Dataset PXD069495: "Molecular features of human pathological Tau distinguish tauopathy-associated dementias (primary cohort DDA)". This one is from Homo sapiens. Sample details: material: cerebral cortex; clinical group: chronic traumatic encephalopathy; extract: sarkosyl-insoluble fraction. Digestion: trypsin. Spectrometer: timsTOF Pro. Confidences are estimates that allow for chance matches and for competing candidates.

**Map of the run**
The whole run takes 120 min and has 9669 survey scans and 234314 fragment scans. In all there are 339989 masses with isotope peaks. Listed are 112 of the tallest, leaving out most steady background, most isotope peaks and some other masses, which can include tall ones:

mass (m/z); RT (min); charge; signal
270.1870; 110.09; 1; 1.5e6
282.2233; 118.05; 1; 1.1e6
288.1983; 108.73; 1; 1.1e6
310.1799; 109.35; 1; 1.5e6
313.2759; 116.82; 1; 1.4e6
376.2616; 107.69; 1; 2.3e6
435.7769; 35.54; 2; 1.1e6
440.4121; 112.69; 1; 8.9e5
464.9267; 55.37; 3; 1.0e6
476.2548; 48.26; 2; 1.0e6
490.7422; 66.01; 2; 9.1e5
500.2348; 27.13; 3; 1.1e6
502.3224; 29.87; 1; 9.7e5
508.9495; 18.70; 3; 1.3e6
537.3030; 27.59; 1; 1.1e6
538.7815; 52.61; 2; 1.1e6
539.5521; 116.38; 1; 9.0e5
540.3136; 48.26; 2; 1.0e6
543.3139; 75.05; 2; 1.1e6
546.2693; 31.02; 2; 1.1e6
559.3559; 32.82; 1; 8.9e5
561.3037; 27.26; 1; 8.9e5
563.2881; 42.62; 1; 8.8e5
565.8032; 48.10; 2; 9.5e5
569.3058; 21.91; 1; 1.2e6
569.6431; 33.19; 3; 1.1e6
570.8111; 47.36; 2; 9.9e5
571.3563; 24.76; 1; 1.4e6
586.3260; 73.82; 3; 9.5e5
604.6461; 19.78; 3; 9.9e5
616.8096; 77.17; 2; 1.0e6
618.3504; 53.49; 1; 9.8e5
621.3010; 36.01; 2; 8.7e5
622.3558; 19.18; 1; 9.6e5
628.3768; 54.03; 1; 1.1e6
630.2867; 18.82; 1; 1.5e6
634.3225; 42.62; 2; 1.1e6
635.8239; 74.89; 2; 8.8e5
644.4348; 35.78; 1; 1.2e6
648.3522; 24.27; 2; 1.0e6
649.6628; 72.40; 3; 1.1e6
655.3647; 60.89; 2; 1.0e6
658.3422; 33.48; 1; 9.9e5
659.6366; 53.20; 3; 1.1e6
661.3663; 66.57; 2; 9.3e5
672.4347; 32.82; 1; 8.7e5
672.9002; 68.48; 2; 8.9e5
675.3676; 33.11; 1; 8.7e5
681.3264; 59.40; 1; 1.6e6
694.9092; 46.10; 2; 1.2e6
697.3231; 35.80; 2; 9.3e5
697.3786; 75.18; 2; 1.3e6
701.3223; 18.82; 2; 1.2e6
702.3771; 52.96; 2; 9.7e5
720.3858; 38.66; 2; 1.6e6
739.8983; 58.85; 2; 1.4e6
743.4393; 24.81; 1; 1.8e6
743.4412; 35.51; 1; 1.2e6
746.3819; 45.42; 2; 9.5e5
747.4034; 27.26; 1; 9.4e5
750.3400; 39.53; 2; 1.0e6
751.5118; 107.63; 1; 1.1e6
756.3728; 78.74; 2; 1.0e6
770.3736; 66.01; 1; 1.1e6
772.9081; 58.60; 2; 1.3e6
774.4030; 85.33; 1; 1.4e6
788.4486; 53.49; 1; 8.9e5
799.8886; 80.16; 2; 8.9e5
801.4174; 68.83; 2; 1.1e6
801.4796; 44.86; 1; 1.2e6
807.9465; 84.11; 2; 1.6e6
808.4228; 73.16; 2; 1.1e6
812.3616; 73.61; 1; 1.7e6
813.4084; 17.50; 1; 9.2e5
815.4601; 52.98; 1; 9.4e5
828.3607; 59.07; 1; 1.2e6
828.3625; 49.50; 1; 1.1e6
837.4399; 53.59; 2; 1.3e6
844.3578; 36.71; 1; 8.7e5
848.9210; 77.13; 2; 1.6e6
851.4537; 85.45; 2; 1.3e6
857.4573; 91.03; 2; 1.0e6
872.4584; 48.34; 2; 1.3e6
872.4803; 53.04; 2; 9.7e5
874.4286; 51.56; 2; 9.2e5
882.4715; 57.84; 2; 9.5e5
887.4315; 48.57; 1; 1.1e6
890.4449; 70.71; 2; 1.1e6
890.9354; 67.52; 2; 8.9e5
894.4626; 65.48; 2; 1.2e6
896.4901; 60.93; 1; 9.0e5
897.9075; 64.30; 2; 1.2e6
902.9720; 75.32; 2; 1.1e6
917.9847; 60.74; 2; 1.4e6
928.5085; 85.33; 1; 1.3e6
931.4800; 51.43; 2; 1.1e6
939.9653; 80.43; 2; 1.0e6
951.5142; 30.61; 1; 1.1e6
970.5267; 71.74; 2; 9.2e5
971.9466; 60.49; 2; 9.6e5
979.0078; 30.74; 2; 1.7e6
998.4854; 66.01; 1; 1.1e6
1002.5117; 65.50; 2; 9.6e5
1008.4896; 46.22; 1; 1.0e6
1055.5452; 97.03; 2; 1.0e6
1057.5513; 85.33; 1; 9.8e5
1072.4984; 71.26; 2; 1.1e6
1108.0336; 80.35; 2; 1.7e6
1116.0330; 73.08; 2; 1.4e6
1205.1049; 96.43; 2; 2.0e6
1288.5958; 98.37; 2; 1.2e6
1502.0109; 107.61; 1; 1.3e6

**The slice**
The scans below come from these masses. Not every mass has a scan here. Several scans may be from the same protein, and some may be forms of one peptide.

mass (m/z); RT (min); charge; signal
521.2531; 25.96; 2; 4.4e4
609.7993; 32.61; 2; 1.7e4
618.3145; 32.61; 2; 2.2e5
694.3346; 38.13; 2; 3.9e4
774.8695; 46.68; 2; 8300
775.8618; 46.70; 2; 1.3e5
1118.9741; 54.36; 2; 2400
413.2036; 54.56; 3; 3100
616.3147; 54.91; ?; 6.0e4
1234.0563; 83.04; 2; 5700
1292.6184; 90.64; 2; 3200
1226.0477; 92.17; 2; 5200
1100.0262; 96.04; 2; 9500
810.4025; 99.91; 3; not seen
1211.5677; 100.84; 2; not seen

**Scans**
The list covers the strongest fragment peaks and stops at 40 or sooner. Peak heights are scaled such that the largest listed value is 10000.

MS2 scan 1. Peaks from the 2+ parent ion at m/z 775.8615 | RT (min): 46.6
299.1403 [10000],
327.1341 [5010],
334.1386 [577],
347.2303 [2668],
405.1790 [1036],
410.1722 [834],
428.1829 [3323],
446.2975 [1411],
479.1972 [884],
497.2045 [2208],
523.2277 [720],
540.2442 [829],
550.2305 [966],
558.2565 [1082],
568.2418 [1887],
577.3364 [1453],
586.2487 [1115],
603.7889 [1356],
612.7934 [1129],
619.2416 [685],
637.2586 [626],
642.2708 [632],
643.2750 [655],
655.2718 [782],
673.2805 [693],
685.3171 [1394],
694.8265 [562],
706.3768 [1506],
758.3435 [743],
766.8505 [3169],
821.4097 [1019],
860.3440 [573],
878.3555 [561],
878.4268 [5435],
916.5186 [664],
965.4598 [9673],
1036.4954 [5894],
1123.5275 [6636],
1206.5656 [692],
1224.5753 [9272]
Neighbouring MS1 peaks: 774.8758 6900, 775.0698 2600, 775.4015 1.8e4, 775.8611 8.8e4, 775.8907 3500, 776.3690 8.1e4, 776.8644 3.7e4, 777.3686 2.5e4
Sequence: YYTSASGDEMVSLK
Probability: 0.99
Ion assignments: 299.1403 -> a2, 327.1341 -> b2, 347.2303 -> y3, 410.1722 -> b3-H2O, 428.1829 -> b3, 446.2975 -> y4, 497.2045 -> b4-H2O, 558.2565 -> a5, 568.2418 -> b5-H2O, 577.3364 -> y5, 586.2487 -> b5, 603.7889 -> y12-H2O^2, 612.7934 -> y12^2, 655.2718 -> b6-H2O, 673.2805 -> b6, 685.3171 -> y13-H2O^2, 706.3768 -> y6, 766.8505 -> precursor-H2O^2, 821.4097 -> y7, 878.4268 -> y8, 965.4598 -> y9, 1036.4954 -> y10, 1123.5275 -> y11, 1206.5656 -> y12-H2O, 1224.5753 -> y12

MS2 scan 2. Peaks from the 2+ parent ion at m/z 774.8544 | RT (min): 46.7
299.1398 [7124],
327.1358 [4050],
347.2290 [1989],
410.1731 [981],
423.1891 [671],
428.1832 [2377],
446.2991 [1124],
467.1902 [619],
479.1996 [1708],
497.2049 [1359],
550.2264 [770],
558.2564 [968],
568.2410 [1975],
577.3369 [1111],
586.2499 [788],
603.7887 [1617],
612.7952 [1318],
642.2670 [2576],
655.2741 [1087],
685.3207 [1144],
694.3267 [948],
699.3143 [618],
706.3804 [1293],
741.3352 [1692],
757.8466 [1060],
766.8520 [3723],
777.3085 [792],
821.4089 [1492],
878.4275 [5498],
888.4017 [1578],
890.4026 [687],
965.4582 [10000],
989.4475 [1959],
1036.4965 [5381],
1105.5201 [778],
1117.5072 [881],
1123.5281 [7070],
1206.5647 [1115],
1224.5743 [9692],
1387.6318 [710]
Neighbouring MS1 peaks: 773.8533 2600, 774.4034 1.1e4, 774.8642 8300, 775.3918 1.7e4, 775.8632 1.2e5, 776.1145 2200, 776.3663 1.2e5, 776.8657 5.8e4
Sequence: YYTS(-18.01)ASGDEM(+15.99)VSLK
Probability: 0.35
Alternatives: YYTSASGD(-18.01)EM(+15.99)VSLK, 0.15; YYTSAS(-18.01)GDEM(+15.99)VSLK, 0.15; YYTSASGDE(-18.01)M(+15.99)VSLK, 0.15
The peaks do not settle the modification site.
Ion assignments (best match): 299.1398 -> a2, 327.1358 -> b2, 347.2290 -> y3, 410.1731 -> b3-H2O, 428.1832 -> b3, 446.2991 -> y4, 479.1996 -> b4-H2O, 497.2049 -> b4, 550.2264 -> b5-H2O, 568.2410 -> b5, 655.2741 -> b6

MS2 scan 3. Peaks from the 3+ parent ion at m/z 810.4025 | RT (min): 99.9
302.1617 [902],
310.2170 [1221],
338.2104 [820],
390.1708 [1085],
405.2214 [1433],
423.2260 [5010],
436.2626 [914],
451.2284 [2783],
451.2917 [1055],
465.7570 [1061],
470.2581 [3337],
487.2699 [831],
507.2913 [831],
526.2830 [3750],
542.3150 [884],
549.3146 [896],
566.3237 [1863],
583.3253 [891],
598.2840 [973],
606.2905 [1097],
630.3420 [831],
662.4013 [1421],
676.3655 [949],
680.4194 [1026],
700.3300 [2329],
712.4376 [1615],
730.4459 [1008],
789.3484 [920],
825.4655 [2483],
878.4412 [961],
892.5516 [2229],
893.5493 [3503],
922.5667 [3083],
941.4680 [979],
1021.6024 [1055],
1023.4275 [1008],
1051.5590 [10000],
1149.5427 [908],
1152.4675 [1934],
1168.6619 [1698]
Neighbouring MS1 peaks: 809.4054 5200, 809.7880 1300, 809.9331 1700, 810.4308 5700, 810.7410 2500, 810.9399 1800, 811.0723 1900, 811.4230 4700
Sequence: VFIMDNC(+71.04)EELIPEYLNFIR
Probability: 0.90
Ion assignments: 526.2830 -> y8^2, 549.3146 -> y4, 606.2905 -> b5, 662.4013 -> y5, 825.4655 -> y6, 1023.4275 -> b8, 1051.5590 -> y8, 1152.4675 -> b9

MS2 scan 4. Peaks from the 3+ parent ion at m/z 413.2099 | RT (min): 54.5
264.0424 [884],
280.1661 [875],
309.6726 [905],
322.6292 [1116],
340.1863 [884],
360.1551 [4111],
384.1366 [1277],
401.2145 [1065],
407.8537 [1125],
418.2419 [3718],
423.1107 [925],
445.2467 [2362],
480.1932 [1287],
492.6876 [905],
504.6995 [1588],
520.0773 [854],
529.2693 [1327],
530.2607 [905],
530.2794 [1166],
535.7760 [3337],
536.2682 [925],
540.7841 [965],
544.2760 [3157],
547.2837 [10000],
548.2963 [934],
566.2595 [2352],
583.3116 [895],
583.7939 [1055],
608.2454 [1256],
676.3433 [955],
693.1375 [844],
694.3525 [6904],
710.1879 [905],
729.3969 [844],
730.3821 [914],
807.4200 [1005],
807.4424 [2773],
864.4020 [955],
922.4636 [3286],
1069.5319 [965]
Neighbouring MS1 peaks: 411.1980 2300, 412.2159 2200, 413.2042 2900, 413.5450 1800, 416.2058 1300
Sequence: APFDLFEN(+0.98)RK
Probability: 0.55
Alternatives: APFDLFENR(+0.98)K, 0.30
The peaks do not settle the modification site.
Ion assignments (best match): 360.1551 -> PFD internal, 401.2145 -> y3-NH3, 418.2419 -> y3, 529.2693 -> y4-H2O, 530.2607 -> y4-NH3, 544.2760 -> b5, 547.2837 -> y4, 583.7939 -> y9^2, 676.3433 -> y5-H2O, 694.3525 -> y5, 807.4424 -> y6, 922.4636 -> y7, 1069.5319 -> y8

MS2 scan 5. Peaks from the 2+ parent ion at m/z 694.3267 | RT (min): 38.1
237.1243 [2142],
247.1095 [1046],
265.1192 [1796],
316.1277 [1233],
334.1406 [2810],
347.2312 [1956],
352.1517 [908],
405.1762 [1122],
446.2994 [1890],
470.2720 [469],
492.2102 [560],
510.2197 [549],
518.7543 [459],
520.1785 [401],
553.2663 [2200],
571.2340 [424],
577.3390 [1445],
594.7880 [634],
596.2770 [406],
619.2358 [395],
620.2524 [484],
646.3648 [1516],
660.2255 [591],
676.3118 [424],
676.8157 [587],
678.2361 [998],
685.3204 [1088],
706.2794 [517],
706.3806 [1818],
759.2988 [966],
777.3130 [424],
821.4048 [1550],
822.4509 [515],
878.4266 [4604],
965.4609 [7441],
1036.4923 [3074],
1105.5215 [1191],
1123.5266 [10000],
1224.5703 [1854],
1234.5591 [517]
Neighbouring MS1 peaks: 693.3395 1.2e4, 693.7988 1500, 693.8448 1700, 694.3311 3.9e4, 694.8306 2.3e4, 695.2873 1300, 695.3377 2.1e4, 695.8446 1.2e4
Relative to scan 1, this peptide measures about 163.07 Da lighter. Recurring here: scan 1's y5, y6, y7, y8, y9, y10, y11 and y12. Shifted by that mass: scan 1's b3 to 265.1192 (b2 here), b6 to 510.2197 (b5 here).
Sequence: YTSASGDEMVSLK
Probability: 0.99
Ion assignments: 237.1243 -> a2, 247.1095 -> b2-H2O, 265.1192 -> b2, 334.1406 -> b3-H2O, 347.2312 -> y3, 352.1517 -> b3, 405.1762 -> b4-H2O, 446.2994 -> y4, 492.2102 -> b5-H2O, 510.2197 -> b5, 518.7543 -> y10^2, 553.2663 -> y11-H2O^2, 577.3390 -> y5, 685.3204 -> precursor-H2O^2, 706.3806 -> y6, 821.4048 -> y7, 878.4266 -> y8, 965.4609 -> y9, 1036.4923 -> y10, 1105.5215 -> y11-H2O, 1123.5266 -> y11, 1224.5703 -> y12

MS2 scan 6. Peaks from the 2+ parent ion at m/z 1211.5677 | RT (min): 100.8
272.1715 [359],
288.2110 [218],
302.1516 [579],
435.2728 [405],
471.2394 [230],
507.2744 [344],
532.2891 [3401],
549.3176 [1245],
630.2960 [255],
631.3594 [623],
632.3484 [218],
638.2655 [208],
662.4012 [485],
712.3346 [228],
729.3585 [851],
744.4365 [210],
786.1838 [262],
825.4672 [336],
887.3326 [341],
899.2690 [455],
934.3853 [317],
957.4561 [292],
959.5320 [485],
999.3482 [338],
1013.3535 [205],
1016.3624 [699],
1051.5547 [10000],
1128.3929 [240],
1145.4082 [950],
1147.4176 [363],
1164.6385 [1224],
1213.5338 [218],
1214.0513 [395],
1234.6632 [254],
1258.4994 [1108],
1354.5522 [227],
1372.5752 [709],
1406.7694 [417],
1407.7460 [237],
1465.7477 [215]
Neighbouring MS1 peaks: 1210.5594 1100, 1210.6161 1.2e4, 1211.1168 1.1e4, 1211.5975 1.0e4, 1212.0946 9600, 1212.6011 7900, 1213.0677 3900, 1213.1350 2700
Compared with scan 3, the neutral mass is about 7.06 Da lighter. The peaks in common include scan 3's y4, y5, y6 and y8. Moved by the same mass: scan 3's b8 to 1016.3624, b9 to 1145.4082.
Sequence: VFIM(+15.99)DNC(+47.98)EELIPEYLNFIR
Probability: 0.85
Ion assignments: 435.2728 -> y3, 532.2891 -> y4-NH3, 549.3176 -> y4, 662.4012 -> y5, 825.4672 -> y6, 887.3326 -> b7, 999.3482 -> b8-NH3, 1016.3624 -> b8, 1051.5547 -> y8, 1128.3929 -> b9-NH3, 1145.4082 -> b9, 1164.6385 -> y9, 1258.4994 -> b10, 1354.5522 -> b11-NH3, 1406.7694 -> y11

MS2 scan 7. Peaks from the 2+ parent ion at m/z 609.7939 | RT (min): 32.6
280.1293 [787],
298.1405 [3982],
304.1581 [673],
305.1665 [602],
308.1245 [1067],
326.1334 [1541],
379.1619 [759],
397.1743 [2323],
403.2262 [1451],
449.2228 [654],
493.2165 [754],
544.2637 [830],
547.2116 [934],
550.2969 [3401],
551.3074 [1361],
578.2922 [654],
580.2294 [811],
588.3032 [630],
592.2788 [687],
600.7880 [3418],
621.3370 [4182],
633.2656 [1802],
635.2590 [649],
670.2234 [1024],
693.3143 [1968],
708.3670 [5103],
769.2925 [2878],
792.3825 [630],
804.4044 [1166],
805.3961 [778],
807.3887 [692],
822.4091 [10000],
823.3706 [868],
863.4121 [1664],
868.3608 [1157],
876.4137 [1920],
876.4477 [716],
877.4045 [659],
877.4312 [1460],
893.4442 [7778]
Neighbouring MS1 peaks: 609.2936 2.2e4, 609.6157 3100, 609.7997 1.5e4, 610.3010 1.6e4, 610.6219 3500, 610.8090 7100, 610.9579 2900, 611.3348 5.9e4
Sequence: DQ(-17.03)VANSAFVER
Probability: 0.70
Ion assignments: 298.1405 -> a3, 304.1581 -> y2, 308.1245 -> b3-H2O, 326.1334 -> b3, 379.1619 -> b4-H2O, 397.1743 -> b4, 403.2262 -> y3, 550.2969 -> y4, 580.2294 -> b6-H2O, 600.7880 -> precursor-H2O^2, 621.3370 -> y5, 708.3670 -> y6, 804.4044 -> y7-H2O, 822.4091 -> y7, 876.4137 -> y8-NH3, 893.4442 -> y8

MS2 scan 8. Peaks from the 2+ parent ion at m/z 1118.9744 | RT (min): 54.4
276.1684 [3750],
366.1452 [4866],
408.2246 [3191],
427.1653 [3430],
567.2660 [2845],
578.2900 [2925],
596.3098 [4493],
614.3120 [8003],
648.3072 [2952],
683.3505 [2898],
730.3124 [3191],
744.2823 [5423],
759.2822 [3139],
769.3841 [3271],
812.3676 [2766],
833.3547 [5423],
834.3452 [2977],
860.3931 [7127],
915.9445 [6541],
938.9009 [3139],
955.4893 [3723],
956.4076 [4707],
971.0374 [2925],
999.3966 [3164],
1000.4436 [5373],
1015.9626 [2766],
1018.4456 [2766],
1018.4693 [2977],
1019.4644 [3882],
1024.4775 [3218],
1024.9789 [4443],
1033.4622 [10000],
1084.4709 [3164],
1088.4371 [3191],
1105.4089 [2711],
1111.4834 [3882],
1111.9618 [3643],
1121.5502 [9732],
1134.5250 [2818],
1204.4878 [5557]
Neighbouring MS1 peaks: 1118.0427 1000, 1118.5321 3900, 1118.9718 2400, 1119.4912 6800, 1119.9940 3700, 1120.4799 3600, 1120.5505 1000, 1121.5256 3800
Sequence: YYTSASGDEMVSLKDYC(+47.98)TR
Probability: 0.40
Ion assignments: 276.1684 -> y2, 427.1653 -> y3, 730.3124 -> b7, 833.3547 -> y6, 1033.4622 -> y8, 1105.4089 -> b10, 1204.4878 -> b11

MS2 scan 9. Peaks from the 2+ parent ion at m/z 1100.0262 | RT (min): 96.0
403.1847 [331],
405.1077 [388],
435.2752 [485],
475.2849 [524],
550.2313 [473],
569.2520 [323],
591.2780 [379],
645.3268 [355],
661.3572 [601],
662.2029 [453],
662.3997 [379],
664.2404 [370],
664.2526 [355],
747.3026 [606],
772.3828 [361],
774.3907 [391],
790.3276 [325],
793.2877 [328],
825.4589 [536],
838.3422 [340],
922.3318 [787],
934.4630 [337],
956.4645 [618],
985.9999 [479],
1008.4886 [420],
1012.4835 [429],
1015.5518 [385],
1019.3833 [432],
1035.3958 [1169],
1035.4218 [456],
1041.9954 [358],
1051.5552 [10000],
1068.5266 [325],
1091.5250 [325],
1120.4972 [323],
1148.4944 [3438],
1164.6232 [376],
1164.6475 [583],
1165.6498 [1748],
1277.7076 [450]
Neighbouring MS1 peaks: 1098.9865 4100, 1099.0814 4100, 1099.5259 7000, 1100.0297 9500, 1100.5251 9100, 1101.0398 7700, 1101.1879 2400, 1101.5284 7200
Against scan 6, this peptide measures about 223.08 Da lighter. The peaks in common include scan 6's y3, y5, y6, y8 and y9. Moved by the same mass: that scan's b7 to 664.2404 (b5 here), b8 to 793.2877 (b6 here), b9 to 922.3318 (b7 here), b10 to 1035.4218 (b8 here).
Sequence: IM(+15.99)DNC(+71.04)EELIPEYLNFIR
Probability: 0.99
Ion assignments: 435.2752 -> y3, 662.3997 -> y5, 664.2404 -> b5, 793.2877 -> b6, 825.4589 -> y6, 922.3318 -> b7, 1035.4218 -> b8, 1051.5552 -> y8, 1091.5250 -> precursor-NH3^2, 1120.4972 -> a9, 1148.4944 -> b9, 1164.6475 -> y9, 1277.7076 -> y10

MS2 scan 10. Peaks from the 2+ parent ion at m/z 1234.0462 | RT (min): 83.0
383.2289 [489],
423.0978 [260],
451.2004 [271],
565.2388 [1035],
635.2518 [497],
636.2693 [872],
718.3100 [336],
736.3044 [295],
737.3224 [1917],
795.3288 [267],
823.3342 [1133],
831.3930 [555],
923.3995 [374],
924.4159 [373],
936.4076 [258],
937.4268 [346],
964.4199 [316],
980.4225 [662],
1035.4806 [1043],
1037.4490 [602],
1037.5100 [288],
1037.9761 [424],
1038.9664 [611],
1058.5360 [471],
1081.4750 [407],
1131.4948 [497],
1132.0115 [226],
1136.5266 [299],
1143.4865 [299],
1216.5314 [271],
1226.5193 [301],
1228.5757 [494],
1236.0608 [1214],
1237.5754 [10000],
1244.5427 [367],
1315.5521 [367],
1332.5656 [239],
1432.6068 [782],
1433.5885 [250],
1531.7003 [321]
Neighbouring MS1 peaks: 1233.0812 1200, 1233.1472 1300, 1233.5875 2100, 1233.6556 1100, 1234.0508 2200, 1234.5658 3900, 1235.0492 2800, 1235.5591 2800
Sequence: LVTSPC(+47.98)C(+71.04)IVTSTYGWTANM(+15.99)ER
Probability: 0.85
Ion assignments: 383.2289 -> b4-H2O, 423.0978 -> PC(+47.98)C(+71.04) internal, 451.2004 -> y3, 565.2388 -> y4, 635.2518 -> PC(+47.98)C(+71.04)IV internal, 636.2693 -> y5, 737.3224 -> y6, 823.3342 -> b7, 923.3995 -> y7, 936.4076 -> b8, 980.4225 -> y8, 1035.4806 -> b9, 1136.5266 -> b10, 1143.4865 -> y9, 1226.5193 -> y10-H2O, 1244.5427 -> y10, 1432.6068 -> y12, 1531.7003 -> y13

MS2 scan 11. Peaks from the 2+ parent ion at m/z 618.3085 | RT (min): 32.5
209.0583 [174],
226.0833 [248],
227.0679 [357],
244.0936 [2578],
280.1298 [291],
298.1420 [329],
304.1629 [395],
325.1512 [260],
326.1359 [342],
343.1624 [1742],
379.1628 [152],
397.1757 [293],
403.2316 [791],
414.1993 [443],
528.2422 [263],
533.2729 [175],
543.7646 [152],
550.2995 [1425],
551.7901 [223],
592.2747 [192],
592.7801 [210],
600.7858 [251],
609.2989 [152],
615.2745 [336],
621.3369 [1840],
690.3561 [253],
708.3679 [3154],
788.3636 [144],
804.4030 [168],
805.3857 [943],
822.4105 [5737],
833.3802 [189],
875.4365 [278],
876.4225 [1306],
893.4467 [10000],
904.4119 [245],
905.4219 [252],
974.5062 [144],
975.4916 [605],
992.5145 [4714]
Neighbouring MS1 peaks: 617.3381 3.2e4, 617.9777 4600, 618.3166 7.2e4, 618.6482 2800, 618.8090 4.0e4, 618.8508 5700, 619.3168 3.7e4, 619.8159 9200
Sequence: DQVANSAFVER
Probability: 0.99
Ion assignments: 226.0833 -> b2-H2O, 227.0679 -> b2-NH3, 244.0936 -> b2, 304.1629 -> y2, 325.1512 -> b3-H2O, 326.1359 -> b3-NH3, 343.1624 -> b3, 397.1757 -> b4-NH3, 403.2316 -> y3, 414.1993 -> b4, 528.2422 -> b5, 533.2729 -> y4-NH3, 550.2995 -> y4, 551.7901 -> y10-H2O^2, 609.2989 -> precursor-H2O^2, 615.2745 -> b6, 621.3369 -> y5, 690.3561 -> y6-H2O, 708.3679 -> y6, 804.4030 -> y7-H2O, 805.3857 -> y7-NH3, 822.4105 -> y7, 833.3802 -> b8, 875.4365 -> y8-H2O, 876.4225 -> y8-NH3, 893.4467 -> y8, 974.5062 -> y9-H2O, 975.4916 -> y9-NH3, 992.5145 -> y9

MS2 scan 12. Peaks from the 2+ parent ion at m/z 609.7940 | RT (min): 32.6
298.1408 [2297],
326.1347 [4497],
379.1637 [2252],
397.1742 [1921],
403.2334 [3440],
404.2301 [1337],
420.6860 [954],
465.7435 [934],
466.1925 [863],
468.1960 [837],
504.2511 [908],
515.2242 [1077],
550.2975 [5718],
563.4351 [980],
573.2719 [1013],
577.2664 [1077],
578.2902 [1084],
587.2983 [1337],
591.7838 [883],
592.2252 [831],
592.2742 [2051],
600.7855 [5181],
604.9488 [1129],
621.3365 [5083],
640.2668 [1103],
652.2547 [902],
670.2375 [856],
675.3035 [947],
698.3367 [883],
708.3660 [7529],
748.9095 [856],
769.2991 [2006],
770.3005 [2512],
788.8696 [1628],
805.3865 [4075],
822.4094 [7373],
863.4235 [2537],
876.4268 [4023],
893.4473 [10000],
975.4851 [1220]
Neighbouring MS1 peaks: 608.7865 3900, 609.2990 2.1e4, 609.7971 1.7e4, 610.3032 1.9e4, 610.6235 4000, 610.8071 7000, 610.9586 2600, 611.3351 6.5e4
Compared with scan 11, this peptide measures about 17.03 Da lighter. The peaks in common include scan 11's y3, y4, y5, y6, y7 and y8. Moved by the same mass: that scan's b3 to 326.1347, b4 to 397.1742.
Sequence: DQ(-17.03)VANSAFVER
Probability: 0.55
Ion assignments: 298.1408 -> a3, 326.1347 -> b3, 379.1637 -> b4-H2O, 397.1742 -> b4, 403.2334 -> y3, 550.2975 -> y4, 600.7855 -> precursor-H2O^2, 621.3365 -> y5, 652.2547 -> b7-NH3, 708.3660 -> y6, 805.3865 -> y7-NH3, 822.4094 -> y7, 876.4268 -> y8-NH3, 893.4473 -> y8, 975.4851 -> y9-NH3

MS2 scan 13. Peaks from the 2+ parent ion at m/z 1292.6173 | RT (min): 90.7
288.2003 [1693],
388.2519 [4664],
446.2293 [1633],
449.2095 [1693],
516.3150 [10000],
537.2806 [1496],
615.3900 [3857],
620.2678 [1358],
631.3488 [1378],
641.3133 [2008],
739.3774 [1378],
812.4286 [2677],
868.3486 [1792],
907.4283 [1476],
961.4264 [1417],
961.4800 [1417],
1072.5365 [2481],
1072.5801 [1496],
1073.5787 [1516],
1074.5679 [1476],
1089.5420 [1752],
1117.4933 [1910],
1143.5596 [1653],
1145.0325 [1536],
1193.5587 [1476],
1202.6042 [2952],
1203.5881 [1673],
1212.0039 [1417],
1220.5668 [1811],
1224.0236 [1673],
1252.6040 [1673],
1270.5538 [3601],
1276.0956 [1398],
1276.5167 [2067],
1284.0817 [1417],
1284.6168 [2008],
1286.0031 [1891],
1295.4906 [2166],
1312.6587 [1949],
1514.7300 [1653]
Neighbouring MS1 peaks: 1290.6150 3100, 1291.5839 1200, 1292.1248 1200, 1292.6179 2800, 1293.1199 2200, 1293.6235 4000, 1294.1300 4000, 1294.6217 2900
Sequence: no reliable match

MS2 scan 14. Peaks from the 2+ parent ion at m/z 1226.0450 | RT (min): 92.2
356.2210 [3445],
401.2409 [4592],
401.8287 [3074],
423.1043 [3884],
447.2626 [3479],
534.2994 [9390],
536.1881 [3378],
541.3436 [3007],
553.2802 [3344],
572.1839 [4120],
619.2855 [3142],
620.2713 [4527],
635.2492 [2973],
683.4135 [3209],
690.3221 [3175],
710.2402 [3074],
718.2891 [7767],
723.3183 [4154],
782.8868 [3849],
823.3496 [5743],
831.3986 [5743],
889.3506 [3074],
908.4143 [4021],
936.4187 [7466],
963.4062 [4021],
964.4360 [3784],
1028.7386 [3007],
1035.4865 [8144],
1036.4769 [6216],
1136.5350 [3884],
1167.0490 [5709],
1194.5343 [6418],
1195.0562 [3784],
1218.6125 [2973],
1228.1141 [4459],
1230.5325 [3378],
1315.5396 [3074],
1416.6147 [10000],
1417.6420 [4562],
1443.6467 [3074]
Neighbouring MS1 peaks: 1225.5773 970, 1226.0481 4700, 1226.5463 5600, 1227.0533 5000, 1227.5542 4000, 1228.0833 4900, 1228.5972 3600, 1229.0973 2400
Sequence: LVTSPC(+47.98)C(+71.04)IVTSTYGWTANMER
Probability: 0.35
Ion assignments: 401.2409 -> b4, 423.1043 -> PC(+47.98)C(+71.04) internal, 536.1881 -> PC(+47.98)C(+71.04)I internal, 936.4187 -> b8, 964.4360 -> y8, 1035.4865 -> b9, 1136.5350 -> b10, 1416.6147 -> y12

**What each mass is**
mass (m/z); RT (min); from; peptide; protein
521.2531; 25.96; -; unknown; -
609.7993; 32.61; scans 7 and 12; DQ(-17.03)VANSAFVER (uncertain); HSP90AA1, if the peptide is right
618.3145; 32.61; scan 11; DQVANSAFVER; HSP90AA1
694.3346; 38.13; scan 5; YTSASGDEMVSLK; HSP90AA1
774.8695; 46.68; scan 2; YYTS(-18.01)ASGDEM(+15.99)VSLK (site uncertain); HSP90AA1
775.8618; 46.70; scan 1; YYTSASGDEMVSLK; HSP90AA1
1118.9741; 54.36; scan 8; YYTSASGDEMVSLKDYC(+47.98)TR (only a guess); HSP90AA1, if the peptide is right
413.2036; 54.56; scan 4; APFDLFEN(+0.98)RK (site uncertain); HSP90AA1
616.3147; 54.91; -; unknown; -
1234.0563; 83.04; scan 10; LVTSPC(+47.98)C(+71.04)IVTSTYGWTANM(+15.99)ER; HSP90AA1
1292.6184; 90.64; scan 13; unknown; -
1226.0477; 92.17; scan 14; LVTSPC(+47.98)C(+71.04)IVTSTYGWTANMER (only a guess); HSP90AA1, if the peptide is right
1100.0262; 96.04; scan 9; IM(+15.99)DNC(+71.04)EELIPEYLNFIR; HSP90AA1 (or a close relative)
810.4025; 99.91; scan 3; VFIMDNC(+71.04)EELIPEYLNFIR; HSP90AA1
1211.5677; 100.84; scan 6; VFIM(+15.99)DNC(+47.98)EELIPEYLNFIR; HSP90AA1

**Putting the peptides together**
- Scans 1, 2, 3, 4, 5, 6, 9, 10 and 11: 7 peptides of Heat shock protein HSP 90-alpha (HSP90AA1, P07900). These scans cover residues 347-356, 368-386, 465-478, 500-510 and 592-612 of its 732 residues. 1 of the peptides could also come from a close relative. Scans 7, 8, 12 and 14 may belong here too.